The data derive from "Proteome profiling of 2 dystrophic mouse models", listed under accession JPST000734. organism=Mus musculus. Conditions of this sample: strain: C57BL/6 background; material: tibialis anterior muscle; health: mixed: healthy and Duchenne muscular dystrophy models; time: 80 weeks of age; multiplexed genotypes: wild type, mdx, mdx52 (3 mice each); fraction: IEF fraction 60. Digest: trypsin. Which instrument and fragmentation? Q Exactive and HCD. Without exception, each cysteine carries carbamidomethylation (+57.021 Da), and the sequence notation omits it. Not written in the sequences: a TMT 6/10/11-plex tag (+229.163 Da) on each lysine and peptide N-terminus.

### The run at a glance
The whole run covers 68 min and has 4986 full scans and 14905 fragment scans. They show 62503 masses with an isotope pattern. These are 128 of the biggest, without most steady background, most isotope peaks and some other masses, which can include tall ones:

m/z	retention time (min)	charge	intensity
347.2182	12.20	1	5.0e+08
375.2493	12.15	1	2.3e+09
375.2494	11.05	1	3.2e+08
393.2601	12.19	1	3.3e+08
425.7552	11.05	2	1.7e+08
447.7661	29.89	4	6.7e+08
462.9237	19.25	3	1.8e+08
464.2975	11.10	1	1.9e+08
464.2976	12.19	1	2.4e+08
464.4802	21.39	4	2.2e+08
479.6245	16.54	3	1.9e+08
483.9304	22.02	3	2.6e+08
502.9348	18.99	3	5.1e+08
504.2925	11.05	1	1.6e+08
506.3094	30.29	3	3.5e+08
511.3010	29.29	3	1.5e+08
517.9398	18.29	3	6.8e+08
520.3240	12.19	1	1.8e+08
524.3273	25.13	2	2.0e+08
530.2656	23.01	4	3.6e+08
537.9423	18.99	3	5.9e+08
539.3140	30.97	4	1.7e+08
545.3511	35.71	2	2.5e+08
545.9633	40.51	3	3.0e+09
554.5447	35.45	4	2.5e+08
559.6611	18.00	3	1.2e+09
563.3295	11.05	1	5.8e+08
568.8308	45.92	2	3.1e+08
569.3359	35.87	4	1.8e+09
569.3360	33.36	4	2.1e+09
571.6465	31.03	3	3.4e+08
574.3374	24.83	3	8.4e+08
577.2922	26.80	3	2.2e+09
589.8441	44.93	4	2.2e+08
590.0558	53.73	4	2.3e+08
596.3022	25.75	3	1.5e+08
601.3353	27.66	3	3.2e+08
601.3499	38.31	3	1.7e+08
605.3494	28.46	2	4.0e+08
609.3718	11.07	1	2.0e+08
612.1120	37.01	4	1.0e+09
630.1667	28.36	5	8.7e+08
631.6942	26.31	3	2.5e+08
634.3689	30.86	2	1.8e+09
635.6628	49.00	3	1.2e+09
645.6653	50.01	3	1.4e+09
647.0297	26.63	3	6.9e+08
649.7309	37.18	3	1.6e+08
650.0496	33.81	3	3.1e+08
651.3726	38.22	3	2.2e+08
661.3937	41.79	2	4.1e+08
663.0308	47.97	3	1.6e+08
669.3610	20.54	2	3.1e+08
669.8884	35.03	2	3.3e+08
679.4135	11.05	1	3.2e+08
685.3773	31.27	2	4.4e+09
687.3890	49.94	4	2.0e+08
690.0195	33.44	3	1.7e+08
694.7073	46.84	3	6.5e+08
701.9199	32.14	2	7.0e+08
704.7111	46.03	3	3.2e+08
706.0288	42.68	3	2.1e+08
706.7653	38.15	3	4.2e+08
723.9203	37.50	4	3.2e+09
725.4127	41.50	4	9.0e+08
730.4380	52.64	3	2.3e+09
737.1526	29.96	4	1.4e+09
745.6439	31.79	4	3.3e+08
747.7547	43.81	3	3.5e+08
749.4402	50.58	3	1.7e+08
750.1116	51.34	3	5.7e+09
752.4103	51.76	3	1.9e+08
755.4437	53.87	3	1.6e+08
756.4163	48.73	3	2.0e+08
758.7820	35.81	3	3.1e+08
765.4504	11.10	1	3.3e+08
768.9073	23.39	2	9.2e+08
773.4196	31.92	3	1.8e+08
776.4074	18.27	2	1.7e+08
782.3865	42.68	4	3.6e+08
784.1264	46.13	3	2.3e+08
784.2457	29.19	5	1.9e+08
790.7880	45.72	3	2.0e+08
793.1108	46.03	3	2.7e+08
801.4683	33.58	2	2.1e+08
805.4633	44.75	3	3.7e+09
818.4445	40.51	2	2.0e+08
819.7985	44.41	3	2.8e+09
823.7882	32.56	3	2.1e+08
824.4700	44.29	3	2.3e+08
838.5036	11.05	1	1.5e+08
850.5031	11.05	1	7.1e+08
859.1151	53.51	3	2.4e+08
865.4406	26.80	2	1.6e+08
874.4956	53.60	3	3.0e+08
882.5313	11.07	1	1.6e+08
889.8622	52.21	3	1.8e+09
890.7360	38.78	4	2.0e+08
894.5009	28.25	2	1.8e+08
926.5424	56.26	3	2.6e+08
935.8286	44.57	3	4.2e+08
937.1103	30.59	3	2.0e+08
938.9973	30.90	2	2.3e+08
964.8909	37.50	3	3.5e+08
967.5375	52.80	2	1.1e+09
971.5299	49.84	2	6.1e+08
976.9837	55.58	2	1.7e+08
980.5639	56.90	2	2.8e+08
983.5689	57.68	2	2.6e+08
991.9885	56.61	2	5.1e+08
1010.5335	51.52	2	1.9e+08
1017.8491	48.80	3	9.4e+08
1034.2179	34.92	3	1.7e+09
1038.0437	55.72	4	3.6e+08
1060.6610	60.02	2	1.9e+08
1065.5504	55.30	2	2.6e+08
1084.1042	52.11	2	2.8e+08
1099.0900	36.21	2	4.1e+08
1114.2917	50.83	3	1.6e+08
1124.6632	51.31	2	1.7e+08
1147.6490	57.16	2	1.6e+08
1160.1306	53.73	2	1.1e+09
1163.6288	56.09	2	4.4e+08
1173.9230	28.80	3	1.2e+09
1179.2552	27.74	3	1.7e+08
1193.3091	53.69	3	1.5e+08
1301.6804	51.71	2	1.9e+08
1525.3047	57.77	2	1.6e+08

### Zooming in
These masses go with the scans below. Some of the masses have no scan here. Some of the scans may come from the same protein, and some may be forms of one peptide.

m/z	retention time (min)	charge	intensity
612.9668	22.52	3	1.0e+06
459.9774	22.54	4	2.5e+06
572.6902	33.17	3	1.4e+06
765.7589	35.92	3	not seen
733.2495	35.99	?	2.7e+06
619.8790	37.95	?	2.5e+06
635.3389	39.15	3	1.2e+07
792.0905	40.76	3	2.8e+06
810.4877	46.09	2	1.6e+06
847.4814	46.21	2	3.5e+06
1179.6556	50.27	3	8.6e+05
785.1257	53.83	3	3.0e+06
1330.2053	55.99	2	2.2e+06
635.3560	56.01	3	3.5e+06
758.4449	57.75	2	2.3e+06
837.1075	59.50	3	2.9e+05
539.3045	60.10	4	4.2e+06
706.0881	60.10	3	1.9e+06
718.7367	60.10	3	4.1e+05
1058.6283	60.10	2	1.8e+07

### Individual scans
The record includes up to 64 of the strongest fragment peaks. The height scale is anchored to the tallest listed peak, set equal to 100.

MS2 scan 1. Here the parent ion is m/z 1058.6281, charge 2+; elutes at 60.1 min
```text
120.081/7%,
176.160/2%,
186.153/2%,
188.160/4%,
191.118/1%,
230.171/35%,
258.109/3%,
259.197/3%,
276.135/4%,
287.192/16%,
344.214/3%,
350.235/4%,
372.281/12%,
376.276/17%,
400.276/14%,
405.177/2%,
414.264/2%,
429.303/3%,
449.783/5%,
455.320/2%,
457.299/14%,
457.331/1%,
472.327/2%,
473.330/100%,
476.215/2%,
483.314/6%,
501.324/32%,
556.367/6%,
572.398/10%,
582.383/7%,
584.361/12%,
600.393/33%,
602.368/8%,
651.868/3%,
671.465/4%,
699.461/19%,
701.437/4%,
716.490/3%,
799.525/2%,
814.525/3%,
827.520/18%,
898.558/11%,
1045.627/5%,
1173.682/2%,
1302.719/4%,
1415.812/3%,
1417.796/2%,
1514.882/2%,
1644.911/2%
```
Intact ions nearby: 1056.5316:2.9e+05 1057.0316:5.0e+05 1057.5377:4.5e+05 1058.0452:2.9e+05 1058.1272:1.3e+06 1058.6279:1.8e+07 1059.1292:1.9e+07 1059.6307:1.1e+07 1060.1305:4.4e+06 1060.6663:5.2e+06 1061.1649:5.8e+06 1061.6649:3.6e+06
Candidate sequences:
- GLTVVQAFQELVEPK: 0.99
Protein: Farnesyl pyrophosphate synthase (Fdps, Q920E5)
Peaks accounted for: 120.081 -> imm F, 230.171 -> cleaved tag, 258.109 -> QE internal, 259.197 -> a1+, 276.135 -> FQ internal, 287.192 -> b1+, 372.281 -> a2+, 376.276 -> y1+, 400.276 -> b2+, 405.177 -> FQE internal, 455.320 -> y2-H2O+, 473.330 -> y2+, 476.215 -> AFQE internal, 483.314 -> b3-H2O+, 501.324 -> b3+, 572.398 -> a4+, 582.383 -> b4-H2O+, 584.361 -> y3-H2O+, 600.393 -> b4+, 602.368 -> y3+, 671.465 -> a5+, 699.461 -> b5+, 701.437 -> y4+, 799.525 -> a6+, 814.525 -> y5+, 827.520 -> b6+, 898.558 -> b7+, 1045.627 -> b8+, 1173.682 -> b9+, 1302.719 -> b10+, 1415.812 -> b11+, 1417.796 -> y10+, 1514.882 -> b12+

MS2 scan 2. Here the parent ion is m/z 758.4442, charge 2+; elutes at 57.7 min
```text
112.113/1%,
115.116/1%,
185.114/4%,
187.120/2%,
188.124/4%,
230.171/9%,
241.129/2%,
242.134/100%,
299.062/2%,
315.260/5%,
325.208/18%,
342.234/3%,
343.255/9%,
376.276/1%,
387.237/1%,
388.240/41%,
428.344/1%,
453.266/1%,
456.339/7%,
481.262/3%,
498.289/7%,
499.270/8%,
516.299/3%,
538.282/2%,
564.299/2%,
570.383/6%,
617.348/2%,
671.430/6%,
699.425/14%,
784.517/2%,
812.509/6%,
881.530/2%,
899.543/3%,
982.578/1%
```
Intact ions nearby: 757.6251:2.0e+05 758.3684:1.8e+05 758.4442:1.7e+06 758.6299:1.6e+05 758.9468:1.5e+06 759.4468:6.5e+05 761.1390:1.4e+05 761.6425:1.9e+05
Candidate sequences:
- LINDLTTQRGR: 0.99
Protein: Myosin-2 (Myh2, G3UW82)
Peaks accounted for: 230.171 -> cleaved tag, 315.260 -> a1+, 343.255 -> b1+, 388.240 -> y3+, 428.344 -> a2+, 456.339 -> b2+, 498.289 -> y4-H2O+, 499.270 -> y4-NH3+, 516.299 -> y4+, 570.383 -> b3+, 617.348 -> y5+, 881.530 -> b6-H2O+, 899.543 -> b6+, 982.578 -> b7-H2O+

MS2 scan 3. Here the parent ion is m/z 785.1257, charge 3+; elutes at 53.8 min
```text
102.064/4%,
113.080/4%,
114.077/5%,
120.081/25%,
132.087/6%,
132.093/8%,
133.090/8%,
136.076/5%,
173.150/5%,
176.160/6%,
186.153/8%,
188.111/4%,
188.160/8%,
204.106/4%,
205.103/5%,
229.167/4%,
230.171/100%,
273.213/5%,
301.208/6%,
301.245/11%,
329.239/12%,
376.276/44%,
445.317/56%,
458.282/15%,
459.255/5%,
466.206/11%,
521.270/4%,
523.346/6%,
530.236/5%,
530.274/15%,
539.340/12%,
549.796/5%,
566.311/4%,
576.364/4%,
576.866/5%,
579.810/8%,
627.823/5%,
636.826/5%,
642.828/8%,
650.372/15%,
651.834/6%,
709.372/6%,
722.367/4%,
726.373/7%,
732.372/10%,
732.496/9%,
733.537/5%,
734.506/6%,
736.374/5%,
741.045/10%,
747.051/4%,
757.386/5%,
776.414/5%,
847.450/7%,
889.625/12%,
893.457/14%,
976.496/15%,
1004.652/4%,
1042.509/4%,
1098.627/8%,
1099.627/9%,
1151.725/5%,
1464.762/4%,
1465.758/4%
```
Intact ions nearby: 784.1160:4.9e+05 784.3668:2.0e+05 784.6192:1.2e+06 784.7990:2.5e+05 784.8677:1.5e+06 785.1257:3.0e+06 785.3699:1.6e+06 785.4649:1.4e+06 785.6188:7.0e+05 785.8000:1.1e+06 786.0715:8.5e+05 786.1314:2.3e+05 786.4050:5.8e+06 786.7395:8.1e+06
Candidate sequences:
- VEFGGGAELLFDGVKK: 0.90
Protein: Ubiquitin-related modifier 1 (Urm1, Q9D2P4)
Peaks accounted for: 120.081 -> imm F, 230.171 -> cleaved tag, 301.245 -> a1+, 329.239 -> b1+, 376.276 -> y1+, 445.317 -> y4++, 458.282 -> b2+, 576.364 -> y6++, 576.866 -> y6++ 13C, 733.537 -> y2+, 776.414 -> b6+, 847.450 -> b7+, 889.625 -> y4+, 976.496 -> b8+, 1004.652 -> y5+, 1151.725 -> y6+, 1464.762 -> b12+, 1465.758 -> b12+ 13C

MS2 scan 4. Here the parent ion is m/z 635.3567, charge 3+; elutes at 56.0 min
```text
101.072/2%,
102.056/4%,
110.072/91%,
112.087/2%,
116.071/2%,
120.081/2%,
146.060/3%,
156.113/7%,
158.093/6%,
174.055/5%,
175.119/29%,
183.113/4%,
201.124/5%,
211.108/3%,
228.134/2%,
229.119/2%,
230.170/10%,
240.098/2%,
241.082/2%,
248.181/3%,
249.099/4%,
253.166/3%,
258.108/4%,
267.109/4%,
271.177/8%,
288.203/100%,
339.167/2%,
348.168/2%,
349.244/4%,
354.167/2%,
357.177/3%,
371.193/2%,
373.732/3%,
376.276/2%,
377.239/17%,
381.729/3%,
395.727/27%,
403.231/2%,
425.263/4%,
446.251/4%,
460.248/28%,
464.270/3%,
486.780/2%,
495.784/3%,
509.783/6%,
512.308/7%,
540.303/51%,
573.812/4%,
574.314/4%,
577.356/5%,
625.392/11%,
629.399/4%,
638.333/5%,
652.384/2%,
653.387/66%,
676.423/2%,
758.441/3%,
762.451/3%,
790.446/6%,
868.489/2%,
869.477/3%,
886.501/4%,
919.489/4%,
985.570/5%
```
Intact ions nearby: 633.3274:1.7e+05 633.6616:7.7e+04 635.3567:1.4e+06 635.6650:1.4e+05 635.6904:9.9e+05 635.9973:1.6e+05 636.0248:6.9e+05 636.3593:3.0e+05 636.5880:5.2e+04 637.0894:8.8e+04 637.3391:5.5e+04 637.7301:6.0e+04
Candidate sequences:
- FYIHEVQELIDIR: 0.99
Protein: Probable E3 ubiquitin-protein ligase HERC4 (Herc4, Q6PAV2)
Peaks accounted for: 101.072 -> imm Q, 102.056 -> imm E, 110.072 -> imm H, 112.087 -> imm R-NH3, 120.081 -> imm F, 158.093 -> y1-NH3+, 175.119 -> y1+, 201.124 -> EV-CO internal, 211.108 -> EV-H2O internal, 228.134 -> VQ internal, 229.119 -> EV internal, 230.170 -> cleaved tag, 240.098 -> QE-H2O internal, 249.099 -> HE-H2O internal, 258.108 -> QE internal, 267.109 -> HE internal, 271.177 -> y2-NH3+, 288.203 -> y2+, 339.167 -> EVQ-H2O internal, 349.244 -> a1+, 357.177 -> EVQ internal, 371.193 -> QEL internal, 377.239 -> b1+, 395.727 -> b4++, 403.231 -> y3+, 460.248 -> b5++, 509.783 -> b6++, 512.308 -> a2+, 540.303 -> b2+, 573.812 -> b7++, 574.314 -> b7++ 13C, 625.392 -> a3+, 629.399 -> y5+, 638.333 -> b8++, 653.387 -> b3+, 758.441 -> y6+, 762.451 -> a4+, 790.446 -> b4+, 868.489 -> y7-H2O+, 869.477 -> y7-NH3+, 886.501 -> y7+, 919.489 -> b5+, 985.570 -> y8+

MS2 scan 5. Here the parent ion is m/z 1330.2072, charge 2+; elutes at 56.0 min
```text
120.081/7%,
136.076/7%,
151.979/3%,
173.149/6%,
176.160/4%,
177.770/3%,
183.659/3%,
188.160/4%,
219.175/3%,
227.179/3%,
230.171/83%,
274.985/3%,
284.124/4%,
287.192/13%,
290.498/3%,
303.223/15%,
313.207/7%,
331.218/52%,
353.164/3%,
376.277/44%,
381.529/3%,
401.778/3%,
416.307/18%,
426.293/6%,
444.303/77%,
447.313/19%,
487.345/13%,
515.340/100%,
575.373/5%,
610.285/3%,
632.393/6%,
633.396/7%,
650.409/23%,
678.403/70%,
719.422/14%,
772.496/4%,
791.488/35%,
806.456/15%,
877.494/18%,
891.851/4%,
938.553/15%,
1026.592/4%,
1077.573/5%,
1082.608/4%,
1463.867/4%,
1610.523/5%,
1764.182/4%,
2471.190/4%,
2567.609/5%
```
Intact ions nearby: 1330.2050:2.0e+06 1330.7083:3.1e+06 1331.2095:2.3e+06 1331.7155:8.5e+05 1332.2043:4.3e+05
Candidate sequences:
- TLAYLFSGAQTAEAEASSGGAAK: 0.99
Protein: Myosin-2 (Myh2, G3UW82)
Peaks accounted for: 120.081 -> imm F, 136.076 -> imm Y, 230.171 -> cleaved tag, 303.223 -> a1+, 331.218 -> b1+, 376.277 -> y1+, 416.307 -> a2+, 426.293 -> b2-H2O+, 444.303 -> b2+, 447.313 -> y2+, 487.345 -> a3+, 515.340 -> b3+, 575.373 -> y4+, 632.393 -> y5+, 650.409 -> a4+, 678.403 -> b4+, 719.422 -> y6+, 791.488 -> b5+, 806.456 -> y7+, 877.494 -> y8+, 938.553 -> b6+, 1077.573 -> y10+, 1082.608 -> b8+

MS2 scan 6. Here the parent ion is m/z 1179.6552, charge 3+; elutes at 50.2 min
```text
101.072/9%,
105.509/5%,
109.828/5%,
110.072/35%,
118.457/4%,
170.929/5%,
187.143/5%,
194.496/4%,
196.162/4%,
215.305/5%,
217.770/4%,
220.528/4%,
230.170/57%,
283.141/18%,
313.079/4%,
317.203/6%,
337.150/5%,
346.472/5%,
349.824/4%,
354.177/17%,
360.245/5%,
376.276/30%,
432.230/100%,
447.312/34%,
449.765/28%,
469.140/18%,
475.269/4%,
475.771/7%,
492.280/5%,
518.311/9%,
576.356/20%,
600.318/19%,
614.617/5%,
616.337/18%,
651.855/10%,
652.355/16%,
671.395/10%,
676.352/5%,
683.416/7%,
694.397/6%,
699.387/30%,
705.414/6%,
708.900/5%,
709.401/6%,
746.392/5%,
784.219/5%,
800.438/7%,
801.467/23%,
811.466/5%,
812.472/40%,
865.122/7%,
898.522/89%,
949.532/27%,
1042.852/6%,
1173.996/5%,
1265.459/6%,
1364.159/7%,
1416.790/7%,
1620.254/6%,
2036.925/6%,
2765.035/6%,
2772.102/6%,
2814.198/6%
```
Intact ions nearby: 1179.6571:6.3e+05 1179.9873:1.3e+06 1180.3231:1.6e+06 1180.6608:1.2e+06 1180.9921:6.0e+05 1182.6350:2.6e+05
Candidate sequences:
- SDPAVLHPGQALPPTTLSLQESGLPPQEAK: 0.90
Protein: Protein transport protein Sec16A (Sec16a, E9QAT4)
Peaks accounted for: 101.072 -> imm Q, 110.072 -> imm H, 230.170 -> cleaved tag, 283.141 -> PGQ internal, 317.203 -> b1+, 354.177 -> PGQA internal, 376.276 -> y1+, 432.230 -> b2+, 447.312 -> y2+, 449.765 -> y6++, 475.269 -> b7++, 518.311 -> PAVLH internal, 576.356 -> y3+, 600.318 -> b4+, 616.337 -> b10++, 651.855 -> b11++, 652.355 -> b11++ 13C, 671.395 -> a5+, 699.387 -> b5+, 801.467 -> y5+, 812.472 -> b6+, 898.522 -> y6+, 949.532 -> b7+

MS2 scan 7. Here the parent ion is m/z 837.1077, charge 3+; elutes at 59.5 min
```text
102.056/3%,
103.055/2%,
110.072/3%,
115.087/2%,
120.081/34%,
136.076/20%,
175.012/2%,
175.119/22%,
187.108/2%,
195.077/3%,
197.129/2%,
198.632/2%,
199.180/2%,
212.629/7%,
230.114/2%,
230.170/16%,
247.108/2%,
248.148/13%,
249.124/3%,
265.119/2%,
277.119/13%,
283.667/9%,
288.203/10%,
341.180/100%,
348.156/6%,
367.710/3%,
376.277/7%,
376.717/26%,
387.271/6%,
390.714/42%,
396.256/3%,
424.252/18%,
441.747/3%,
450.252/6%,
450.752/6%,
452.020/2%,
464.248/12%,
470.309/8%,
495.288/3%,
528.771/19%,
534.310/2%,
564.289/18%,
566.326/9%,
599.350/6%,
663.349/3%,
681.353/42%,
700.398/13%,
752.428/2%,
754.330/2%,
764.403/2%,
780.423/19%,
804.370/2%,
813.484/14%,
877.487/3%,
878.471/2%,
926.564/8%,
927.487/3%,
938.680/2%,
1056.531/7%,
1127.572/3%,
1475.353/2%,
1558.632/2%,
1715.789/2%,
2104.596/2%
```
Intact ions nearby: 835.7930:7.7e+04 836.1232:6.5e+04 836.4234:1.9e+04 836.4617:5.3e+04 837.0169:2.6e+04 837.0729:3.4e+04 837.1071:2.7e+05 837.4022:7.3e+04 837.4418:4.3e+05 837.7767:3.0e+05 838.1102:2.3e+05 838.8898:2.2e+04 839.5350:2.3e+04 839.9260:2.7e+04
Candidate sequences:
- GHAADVFEAYTQLLTEM(ox)VLR: 0.99
Protein: E3 ubiquitin-protein ligase UBR4 (Ubr4, A2AN08)
Peaks accounted for: 102.056 -> imm E, 110.072 -> imm H, 120.081 -> imm F, 136.076 -> imm Y, 175.119 -> y1+, 212.629 -> b2++, 230.114 -> TQ internal, 230.170 -> cleaved tag, 247.108 -> YT-H2O internal, 248.148 -> b3++, 249.124 -> FE-CO internal, 265.119 -> YT internal, 277.119 -> FE internal, 283.667 -> b4++, 288.203 -> y2+, 341.180 -> b5++, 348.156 -> FEA internal, 387.271 -> y3+, 390.714 -> b6++, 396.256 -> a2+, 424.252 -> b2+, 464.248 -> b7++, 470.309 -> y4-CH4SO+, 495.288 -> b3+, 528.771 -> b8++, 534.310 -> y4+, 564.289 -> b9++, 566.326 -> b4+, 599.350 -> y5-CH4SO+, 663.349 -> y5+, 681.353 -> b5+, 700.398 -> y6-CH4SO+, 752.428 -> a6+, 764.403 -> y6+, 780.423 -> b6+, 813.484 -> y7-CH4SO+, 877.487 -> y7+, 926.564 -> y8-CH4SO+, 927.487 -> b7+, 1056.531 -> b8+, 1127.572 -> b9+

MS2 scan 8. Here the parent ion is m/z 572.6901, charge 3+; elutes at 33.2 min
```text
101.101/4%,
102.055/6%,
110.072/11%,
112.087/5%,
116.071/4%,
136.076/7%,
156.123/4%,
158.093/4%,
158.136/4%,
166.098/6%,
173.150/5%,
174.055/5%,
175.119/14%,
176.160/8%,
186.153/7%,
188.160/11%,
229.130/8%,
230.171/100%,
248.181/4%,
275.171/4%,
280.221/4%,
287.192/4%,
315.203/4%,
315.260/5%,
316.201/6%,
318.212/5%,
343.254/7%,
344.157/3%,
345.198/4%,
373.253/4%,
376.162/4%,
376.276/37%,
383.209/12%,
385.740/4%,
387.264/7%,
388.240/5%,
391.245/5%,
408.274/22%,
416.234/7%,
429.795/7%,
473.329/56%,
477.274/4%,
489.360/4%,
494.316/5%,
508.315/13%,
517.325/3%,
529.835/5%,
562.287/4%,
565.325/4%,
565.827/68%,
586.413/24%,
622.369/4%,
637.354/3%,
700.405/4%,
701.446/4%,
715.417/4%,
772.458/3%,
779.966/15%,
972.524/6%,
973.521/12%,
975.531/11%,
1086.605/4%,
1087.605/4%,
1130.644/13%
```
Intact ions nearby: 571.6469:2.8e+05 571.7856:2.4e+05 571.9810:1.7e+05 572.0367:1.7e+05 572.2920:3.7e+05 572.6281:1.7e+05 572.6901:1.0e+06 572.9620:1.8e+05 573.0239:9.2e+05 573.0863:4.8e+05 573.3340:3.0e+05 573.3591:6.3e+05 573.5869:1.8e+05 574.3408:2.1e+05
Candidate sequences:
- GEKIEDIPK: 0.99
Protein: Coiled-coil domain-containing protein 25 (Ccdc25, Q78PG9)
Peaks accounted for: 102.055 -> imm E, 230.171 -> cleaved tag, 287.192 -> b1+, 376.276 -> y1+, 388.240 -> a2+, 416.234 -> b2+, 473.329 -> y2+, 508.315 -> b5++, 565.827 -> b6++, 586.413 -> y3+, 622.369 -> b7++, 701.446 -> y4+, 715.417 -> KIED internal, 1130.644 -> b6+

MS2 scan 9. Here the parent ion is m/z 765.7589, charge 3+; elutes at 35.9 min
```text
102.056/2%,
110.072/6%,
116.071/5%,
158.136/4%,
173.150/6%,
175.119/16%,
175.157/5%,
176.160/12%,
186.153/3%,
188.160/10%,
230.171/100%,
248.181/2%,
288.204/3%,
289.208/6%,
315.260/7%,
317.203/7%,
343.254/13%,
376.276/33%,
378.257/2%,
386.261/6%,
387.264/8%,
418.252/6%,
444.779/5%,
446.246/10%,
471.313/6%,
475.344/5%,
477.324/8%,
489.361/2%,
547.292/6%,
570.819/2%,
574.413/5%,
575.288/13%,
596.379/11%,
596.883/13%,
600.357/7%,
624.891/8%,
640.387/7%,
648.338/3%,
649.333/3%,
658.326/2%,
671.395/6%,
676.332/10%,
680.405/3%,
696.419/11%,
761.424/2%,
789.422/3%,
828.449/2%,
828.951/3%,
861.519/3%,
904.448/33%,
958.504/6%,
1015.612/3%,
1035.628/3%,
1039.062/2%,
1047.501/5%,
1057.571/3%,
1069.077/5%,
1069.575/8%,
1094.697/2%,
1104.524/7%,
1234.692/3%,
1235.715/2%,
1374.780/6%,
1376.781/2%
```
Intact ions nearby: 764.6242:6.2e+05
Candidate sequences:
- SEETLDE(me)GPPKYTK: 0.90
Protein: Peptidyl-prolyl cis-trans isomerase FKBP3 (Fkbp3, Q62446)
Peaks accounted for: 102.056 -> imm E, 230.171 -> cleaved tag, 289.208 -> a1+, 317.203 -> b1+, 376.276 -> y1+, 418.252 -> a2+, 446.246 -> b2+, 477.324 -> y2+, 547.292 -> a3+, 575.288 -> b3+, 596.379 -> y6++, 596.883 -> y6++ 13C, 624.891 -> y7++, 640.387 -> y3+, 648.338 -> a4+, 658.326 -> b4-H2O+, 676.332 -> b4+, 696.419 -> y8++, 761.424 -> a5+, 789.422 -> b5+, 828.449 -> b11++, 828.951 -> b11++ 13C, 904.448 -> b6+, 1047.501 -> b7+, 1094.697 -> y5+, 1104.524 -> b8+

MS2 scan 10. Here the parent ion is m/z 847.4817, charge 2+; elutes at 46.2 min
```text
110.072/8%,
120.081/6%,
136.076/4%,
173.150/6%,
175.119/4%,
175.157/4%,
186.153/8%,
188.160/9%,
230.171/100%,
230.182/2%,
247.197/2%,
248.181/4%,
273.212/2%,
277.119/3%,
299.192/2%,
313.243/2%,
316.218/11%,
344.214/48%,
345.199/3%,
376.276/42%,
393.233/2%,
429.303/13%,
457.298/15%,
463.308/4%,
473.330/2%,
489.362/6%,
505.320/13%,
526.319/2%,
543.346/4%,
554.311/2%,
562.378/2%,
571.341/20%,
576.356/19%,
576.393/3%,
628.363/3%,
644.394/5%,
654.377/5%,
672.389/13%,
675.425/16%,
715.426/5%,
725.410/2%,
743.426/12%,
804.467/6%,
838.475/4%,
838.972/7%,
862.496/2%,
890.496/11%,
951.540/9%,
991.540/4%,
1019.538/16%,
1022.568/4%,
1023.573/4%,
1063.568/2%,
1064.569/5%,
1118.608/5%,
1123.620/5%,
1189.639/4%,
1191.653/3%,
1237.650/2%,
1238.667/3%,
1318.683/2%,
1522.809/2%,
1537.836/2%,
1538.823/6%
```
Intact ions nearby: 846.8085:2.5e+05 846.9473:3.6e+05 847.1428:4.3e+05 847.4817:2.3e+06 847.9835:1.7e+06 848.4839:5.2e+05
Candidate sequences:
- NLNTAFEVAEK: 0.99
Protein: Alpha-actinin-3 (Actn3, O88990)
Peaks accounted for: 120.081 -> imm F, 230.171 -> cleaved tag, 277.119 -> FE internal, 316.218 -> a1+, 344.214 -> b1+, 376.276 -> y1+, 429.303 -> a2+, 457.298 -> b2+, 505.320 -> y2+, 543.346 -> a3+, 554.311 -> b3-NH3+, 571.341 -> b3+, 576.356 -> y3+, 644.394 -> a4+, 654.377 -> b4-H2O+, 672.389 -> b4+, 675.425 -> y4+, 715.426 -> a5+, 725.410 -> b5-H2O+, 743.426 -> b5+, 804.467 -> y5+, 838.475 -> p-H2O++, 838.972 -> p-NH3++, 862.496 -> a6+, 890.496 -> b6+, 951.540 -> y6+, 991.540 -> a7+, 1019.538 -> b7+, 1022.568 -> y7+, 1023.573 -> y7+ 13C, 1118.608 -> b8+, 1123.620 -> y8+, 1189.639 -> b9+, 1318.683 -> b10+

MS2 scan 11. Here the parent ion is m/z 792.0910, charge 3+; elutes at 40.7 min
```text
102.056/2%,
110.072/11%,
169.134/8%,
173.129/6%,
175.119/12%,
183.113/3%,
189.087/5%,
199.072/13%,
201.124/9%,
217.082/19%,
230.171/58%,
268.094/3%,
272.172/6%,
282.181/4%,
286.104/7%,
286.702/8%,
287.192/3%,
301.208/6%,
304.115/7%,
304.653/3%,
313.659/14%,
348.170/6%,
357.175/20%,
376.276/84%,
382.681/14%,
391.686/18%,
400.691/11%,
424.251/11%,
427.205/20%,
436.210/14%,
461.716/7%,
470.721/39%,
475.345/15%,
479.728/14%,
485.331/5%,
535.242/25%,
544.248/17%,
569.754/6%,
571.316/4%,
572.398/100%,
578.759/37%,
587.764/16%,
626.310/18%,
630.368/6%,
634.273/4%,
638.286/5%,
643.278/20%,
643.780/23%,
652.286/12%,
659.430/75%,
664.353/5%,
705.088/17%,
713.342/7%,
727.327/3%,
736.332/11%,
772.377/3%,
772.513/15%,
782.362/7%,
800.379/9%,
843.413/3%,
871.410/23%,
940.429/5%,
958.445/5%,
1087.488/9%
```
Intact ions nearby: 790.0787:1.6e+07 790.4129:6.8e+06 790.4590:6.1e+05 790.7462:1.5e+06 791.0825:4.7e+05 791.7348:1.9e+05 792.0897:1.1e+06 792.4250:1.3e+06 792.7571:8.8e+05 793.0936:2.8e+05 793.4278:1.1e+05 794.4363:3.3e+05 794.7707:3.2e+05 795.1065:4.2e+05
Candidate sequences:
- GHSDSSASESEVSLLSPVK: 0.99
Protein: Serine/threonine-protein phosphatase 4 regulatory subunit 2 (Ppp4r2, Q0VGB7)
Peaks accounted for: 102.056 -> imm E, 110.072 -> imm H, 173.129 -> SL-CO internal, 183.113 -> SL-H2O internal, 189.087 -> SE-CO internal, 199.072 -> SE-H2O internal, 201.124 -> SL internal, 217.082 -> SE internal, 230.171 -> cleaved tag, 286.104 -> SES-H2O internal, 286.702 -> y3++, 287.192 -> b1+, 304.115 -> SES internal, 304.653 -> b4-H2O++, 313.659 -> b4++, 348.170 -> b5-H2O++, 357.175 -> b5++, 376.276 -> y1+, 391.686 -> b6-H2O++, 400.691 -> b6++, 424.251 -> b2+, 427.205 -> b7-H2O++, 436.210 -> b7++, 470.721 -> b8-H2O++, 475.345 -> y2+, 479.728 -> b8++, 535.242 -> b9-H2O++, 544.248 -> b9++, 572.398 -> y3+, 578.759 -> b10-H2O++, 587.764 -> b10++, 626.310 -> b4+, 643.278 -> b11-H2O++, 643.780 -> b11-H2O++ 13C, 652.286 -> b11++, 659.430 -> y4+, 713.342 -> b5+, 736.332 -> b13-H2O++, 772.377 -> a6+, 772.513 -> y5+, 782.362 -> b6-H2O+, 800.379 -> b6+, 843.413 -> a7+, 871.410 -> b7+, 940.429 -> b8-H2O+, 958.445 -> b8+, 1087.488 -> b9+

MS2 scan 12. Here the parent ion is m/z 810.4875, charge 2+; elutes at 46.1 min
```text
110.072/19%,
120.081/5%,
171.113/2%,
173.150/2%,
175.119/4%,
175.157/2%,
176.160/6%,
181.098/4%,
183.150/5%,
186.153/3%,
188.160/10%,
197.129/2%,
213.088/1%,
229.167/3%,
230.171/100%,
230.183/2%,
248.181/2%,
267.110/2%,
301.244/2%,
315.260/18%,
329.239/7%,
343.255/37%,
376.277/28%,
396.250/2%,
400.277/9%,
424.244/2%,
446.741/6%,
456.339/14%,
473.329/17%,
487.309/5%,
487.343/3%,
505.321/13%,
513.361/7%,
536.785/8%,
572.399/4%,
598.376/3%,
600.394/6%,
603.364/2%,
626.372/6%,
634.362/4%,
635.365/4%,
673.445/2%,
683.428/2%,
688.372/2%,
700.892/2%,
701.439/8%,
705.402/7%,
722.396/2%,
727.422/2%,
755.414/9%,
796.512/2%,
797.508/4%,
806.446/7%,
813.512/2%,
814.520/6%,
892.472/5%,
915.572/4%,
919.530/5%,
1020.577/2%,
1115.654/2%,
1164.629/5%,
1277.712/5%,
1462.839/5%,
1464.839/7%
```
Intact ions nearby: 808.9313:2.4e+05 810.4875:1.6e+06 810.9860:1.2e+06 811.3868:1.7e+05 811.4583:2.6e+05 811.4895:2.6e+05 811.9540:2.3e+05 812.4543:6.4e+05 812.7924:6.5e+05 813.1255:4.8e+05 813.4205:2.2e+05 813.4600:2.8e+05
Candidate sequences:
- LLGSTLTAEEK: 0.99
Protein: Actin-related protein 5 (Actr5, Q80US4)
Peaks accounted for: 230.171 -> cleaved tag, 315.260 -> a1+, 343.255 -> b1+, 376.277 -> y1+, 456.339 -> b2+, 487.309 -> y2-H2O+, 505.321 -> y2+, 513.361 -> b3+, 572.399 -> a4+, 600.394 -> b4+, 634.362 -> y3+, 673.445 -> a5+, 683.428 -> b5-H2O+, 688.372 -> y4-NH3+, 701.439 -> b5+, 705.402 -> y4+, 796.512 -> b6-H2O+, 806.446 -> y5+, 814.520 -> b6+, 915.572 -> b7+, 919.530 -> y6+, 1020.577 -> y7+, 1115.654 -> b9+, 1164.629 -> y9+, 1277.712 -> y10+

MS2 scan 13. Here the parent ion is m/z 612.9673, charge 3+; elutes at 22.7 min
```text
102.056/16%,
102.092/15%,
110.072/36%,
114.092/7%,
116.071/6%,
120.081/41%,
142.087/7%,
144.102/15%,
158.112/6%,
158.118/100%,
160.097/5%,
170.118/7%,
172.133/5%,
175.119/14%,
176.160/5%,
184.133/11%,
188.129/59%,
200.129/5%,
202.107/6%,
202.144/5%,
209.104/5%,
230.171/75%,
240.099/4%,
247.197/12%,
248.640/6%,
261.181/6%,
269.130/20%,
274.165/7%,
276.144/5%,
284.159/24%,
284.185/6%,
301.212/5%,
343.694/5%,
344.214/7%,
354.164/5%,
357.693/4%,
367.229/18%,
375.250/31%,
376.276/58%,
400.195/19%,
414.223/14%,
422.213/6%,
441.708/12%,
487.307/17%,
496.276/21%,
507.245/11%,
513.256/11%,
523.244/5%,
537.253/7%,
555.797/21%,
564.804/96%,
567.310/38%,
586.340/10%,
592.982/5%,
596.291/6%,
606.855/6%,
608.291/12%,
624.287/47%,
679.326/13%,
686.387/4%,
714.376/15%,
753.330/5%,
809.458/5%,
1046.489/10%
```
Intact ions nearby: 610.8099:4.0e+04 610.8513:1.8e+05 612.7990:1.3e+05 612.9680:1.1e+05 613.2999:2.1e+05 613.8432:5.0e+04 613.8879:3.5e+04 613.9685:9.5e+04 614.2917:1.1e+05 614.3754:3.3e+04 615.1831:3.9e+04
Candidate sequences:
- HEAFESDLAAHQD(-h2o)R: 0.85
Protein: Alpha-actinin-3 (Actn3, O88990) (or a close relative)
Peaks accounted for: 102.056 -> imm E, 110.072 -> imm H, 120.081 -> imm F, 175.119 -> y1+, 230.171 -> cleaved tag, 248.640 -> b2++, 269.130 -> y4++, 284.159 -> b3++, 357.693 -> b4++, 367.229 -> b1+, 400.195 -> y3+, 422.213 -> b5++, 496.276 -> b2+, 523.244 -> b7++, 537.253 -> y4+, 567.310 -> b3+, 608.291 -> y5+, 679.326 -> y6+, 686.387 -> a4+, 714.376 -> b4+

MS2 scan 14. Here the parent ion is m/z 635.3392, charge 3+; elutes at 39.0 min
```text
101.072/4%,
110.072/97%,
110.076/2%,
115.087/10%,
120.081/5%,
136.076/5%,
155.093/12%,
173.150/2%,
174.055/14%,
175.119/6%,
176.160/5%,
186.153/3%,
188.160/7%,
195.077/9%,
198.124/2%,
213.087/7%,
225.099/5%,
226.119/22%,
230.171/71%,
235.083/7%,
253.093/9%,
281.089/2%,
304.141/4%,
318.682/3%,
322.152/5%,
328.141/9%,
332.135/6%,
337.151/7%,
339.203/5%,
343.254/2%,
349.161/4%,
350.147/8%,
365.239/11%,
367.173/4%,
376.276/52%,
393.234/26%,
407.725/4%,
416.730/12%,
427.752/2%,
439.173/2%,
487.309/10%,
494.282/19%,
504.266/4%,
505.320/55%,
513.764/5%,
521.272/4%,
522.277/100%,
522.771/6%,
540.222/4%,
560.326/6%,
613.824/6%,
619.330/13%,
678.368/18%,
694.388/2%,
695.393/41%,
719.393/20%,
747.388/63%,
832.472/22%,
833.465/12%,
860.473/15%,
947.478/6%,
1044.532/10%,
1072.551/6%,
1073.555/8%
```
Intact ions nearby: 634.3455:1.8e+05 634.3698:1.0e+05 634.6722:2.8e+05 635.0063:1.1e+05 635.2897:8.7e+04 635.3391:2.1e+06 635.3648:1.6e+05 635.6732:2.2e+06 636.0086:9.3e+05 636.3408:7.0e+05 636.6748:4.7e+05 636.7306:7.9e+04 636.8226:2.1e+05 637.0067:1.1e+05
Candidate sequences:
- YEPQLPDHW(kyn)EK: 0.90
Protein: Laminin subunit beta-1 (Lamb1, P02469)
Peaks accounted for: 101.072 -> imm Q, 110.072 -> imm H, 136.076 -> imm Y, 198.124 -> PQ-CO internal, 213.087 -> PD internal, 225.099 -> DH-CO internal, 226.119 -> PQ internal, 230.171 -> cleaved tag, 253.093 -> DH internal, 328.141 -> HW(kyn) internal, 339.203 -> PQL internal, 350.147 -> PDH internal, 365.239 -> a1+, 376.276 -> y1+, 393.234 -> b1+, 407.725 -> y4-H2O++, 416.730 -> y4++, 487.309 -> y2-H2O+, 494.282 -> a2+, 504.266 -> b2-H2O+, 505.320 -> y2+, 513.764 -> y6-H2O++, 522.277 -> b2+, 522.771 -> y6++, 540.222 -> PDHW(kyn) internal, 619.330 -> b3+, 678.368 -> y3-NH3+, 695.393 -> y3+, 719.393 -> a4+, 747.388 -> b4+, 832.472 -> a5+, 860.473 -> b5+, 947.478 -> y5+, 1044.532 -> y6+, 1072.551 -> b7+, 1073.555 -> b7+ 13C

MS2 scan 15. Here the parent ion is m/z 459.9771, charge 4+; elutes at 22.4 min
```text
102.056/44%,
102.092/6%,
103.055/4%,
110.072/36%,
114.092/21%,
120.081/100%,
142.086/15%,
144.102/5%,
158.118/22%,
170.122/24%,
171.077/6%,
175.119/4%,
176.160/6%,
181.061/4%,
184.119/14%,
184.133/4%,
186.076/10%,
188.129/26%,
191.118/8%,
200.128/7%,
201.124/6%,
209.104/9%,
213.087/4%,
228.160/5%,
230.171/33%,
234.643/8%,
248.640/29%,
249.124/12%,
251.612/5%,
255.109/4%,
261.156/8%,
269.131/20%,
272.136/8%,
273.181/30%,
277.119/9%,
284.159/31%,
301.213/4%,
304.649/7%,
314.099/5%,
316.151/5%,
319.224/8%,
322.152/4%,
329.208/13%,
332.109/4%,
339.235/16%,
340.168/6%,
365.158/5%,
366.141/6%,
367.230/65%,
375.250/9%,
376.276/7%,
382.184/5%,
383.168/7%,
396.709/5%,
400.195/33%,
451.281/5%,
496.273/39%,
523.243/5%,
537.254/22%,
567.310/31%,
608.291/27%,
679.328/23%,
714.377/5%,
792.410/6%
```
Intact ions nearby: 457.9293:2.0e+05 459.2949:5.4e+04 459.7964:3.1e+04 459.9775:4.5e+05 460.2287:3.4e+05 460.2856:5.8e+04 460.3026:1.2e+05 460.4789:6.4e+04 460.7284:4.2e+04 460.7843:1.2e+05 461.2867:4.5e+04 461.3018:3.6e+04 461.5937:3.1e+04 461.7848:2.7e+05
Same neutral mass as scan 13, at another charge and at about the same time. Shared peaks include scan 13's b4+, b7++, y1+, y3+, y4+, y4++, y5+ and y6+.
Candidate sequences:
- HEAFESDLAAHQD(-h2o)R: 0.90
Protein: Alpha-actinin-3 (Actn3, O88990) (or a close relative)
Peaks accounted for: 102.056 -> imm E, 110.072 -> imm H, 120.081 -> imm F, 175.119 -> y1+, 184.119 -> b1++, 209.104 -> AH internal, 230.171 -> cleaved tag, 248.640 -> b2++, 249.124 -> FE-CO internal, 255.109 -> y2-NH3+, 269.131 -> y4++, 272.136 -> y2+, 277.119 -> FE internal, 284.159 -> b3++, 304.649 -> y5++, 314.099 -> ESD-H2O internal, 316.151 -> SDL internal, 332.109 -> ESD internal, 339.235 -> a1+, 340.168 -> y6++, 367.230 -> b1+, 382.184 -> y3-H2O+, 383.168 -> y3-NH3+, 396.709 -> y7++, 400.195 -> y3+, 496.273 -> b2+, 523.243 -> b7++, 537.254 -> y4+, 567.310 -> b3+, 608.291 -> y5+, 679.328 -> y6+, 714.377 -> b4+, 792.410 -> y7+

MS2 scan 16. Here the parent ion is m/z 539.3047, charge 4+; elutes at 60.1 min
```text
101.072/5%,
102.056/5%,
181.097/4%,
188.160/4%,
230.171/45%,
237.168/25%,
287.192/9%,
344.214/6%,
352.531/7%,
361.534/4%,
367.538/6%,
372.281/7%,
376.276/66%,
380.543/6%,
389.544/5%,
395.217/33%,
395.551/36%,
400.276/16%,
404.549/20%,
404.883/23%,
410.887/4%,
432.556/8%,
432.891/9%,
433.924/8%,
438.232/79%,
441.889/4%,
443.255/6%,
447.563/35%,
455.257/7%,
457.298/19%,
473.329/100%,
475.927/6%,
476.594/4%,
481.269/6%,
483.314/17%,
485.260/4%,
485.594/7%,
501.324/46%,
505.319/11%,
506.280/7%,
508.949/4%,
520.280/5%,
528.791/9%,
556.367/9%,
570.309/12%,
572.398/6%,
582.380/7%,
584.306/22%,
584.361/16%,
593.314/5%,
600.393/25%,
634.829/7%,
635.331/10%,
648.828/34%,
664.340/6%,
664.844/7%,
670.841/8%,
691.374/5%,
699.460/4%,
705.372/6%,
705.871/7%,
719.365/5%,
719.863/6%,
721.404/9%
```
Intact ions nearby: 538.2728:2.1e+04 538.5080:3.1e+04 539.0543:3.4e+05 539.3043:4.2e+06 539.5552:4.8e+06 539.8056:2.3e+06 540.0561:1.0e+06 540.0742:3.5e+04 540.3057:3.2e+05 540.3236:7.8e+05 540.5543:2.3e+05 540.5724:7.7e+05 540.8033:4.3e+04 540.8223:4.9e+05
Compared with scan 1, this peptide measures about 37.95 Da heavier. The peaks in common include scan 1's b1+, b2+, b3+, b4+, b5+, y1+ and y2+.
Candidate sequences:
- GLTVVQAFQELVEPK with a calcium ion in place of two protons (+37.947 Da); the site is not settled: 0.90
Protein: Farnesyl pyrophosphate synthase (Fdps, Q920E5)
Peaks accounted for: 101.072 -> imm Q, 102.056 -> imm E, 230.171 -> cleaved tag, 237.168 -> y2++, 287.192 -> b1+, 372.281 -> a2+, 376.276 -> y1+, 400.276 -> b2+, 473.329 -> y2+, 483.314 -> b3-H2O+, 501.324 -> b3+, 572.398 -> a4+, 582.380 -> b4-H2O+, 584.361 -> y3-H2O+, 600.393 -> b4+, 664.340 -> y9++, 664.844 -> y9++ 13C, 699.460 -> b5+, 719.365 -> y10-H2O++, 719.863 -> y10-NH3++

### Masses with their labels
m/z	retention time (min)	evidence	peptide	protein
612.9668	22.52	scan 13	HEAFESDLAAHQD(-h2o)R	Actn3 (or a close relative)
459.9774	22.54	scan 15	HEAFESDLAAHQD(-h2o)R	Actn3 (or a close relative)
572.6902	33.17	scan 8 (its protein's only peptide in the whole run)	GEKIEDIPK	Ccdc25 (rests on one peptide)
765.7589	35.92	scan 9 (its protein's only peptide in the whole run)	SEETLDE(me)GPPKYTK	Fkbp3 (rests on one peptide)
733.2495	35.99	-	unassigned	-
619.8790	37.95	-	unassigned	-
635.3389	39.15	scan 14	YEPQLPDHW(kyn)EK	Lamb1
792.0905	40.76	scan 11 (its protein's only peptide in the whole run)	GHSDSSASESEVSLLSPVK	Ppp4r2 (rests on one peptide)
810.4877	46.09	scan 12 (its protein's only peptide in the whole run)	LLGSTLTAEEK	Actr5 (rests on one peptide)
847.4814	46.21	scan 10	NLNTAFEVAEK	Actn3
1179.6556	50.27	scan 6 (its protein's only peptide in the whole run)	SDPAVLHPGQALPPTTLSLQESGLPPQEAK	Sec16a (rests on one peptide)
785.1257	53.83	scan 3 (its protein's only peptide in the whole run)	VEFGGGAELLFDGVKK	Urm1 (rests on one peptide)
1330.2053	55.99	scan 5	TLAYLFSGAQTAEAEASSGGAAK	Myh2
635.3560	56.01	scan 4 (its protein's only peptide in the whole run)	FYIHEVQELIDIR	Herc4 (rests on one peptide)
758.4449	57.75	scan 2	LINDLTTQRGR	Myh2
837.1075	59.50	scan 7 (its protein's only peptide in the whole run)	GHAADVFEAYTQLLTEM(ox)VLR	Ubr4 (rests on one peptide)
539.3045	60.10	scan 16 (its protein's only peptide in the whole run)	GLTVVQAFQELVEPK with a calcium ion in place of two protons (+37.947 Da) (unlocalised)	Fdps (rests on one peptide)
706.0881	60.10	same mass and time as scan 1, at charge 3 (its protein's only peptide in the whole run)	GLTVVQAFQELVEPK	Fdps (rests on one peptide)
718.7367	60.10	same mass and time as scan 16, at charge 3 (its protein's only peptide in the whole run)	GLTVVQAFQELVEPK plus a calcium ion in place of two protons (+37.947 Da), site not determined	Fdps (rests on one peptide)
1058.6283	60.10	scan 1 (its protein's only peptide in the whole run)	GLTVVQAFQELVEPK	Fdps (rests on one peptide)

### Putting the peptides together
- Scans 2 and 5: 2 peptides of Myosin-2 (Myh2, G3UW82). These scans cover residues 619-641 and 1276-1286 of its 1942 residues.
- Scans 10, 13 and 15: 2 peptides of Alpha-actinin-3 (Actn3, O88990). These scans cover residues 217-227 and 450-463 of its 900 residues. 1 of the peptides could also come from a close relative.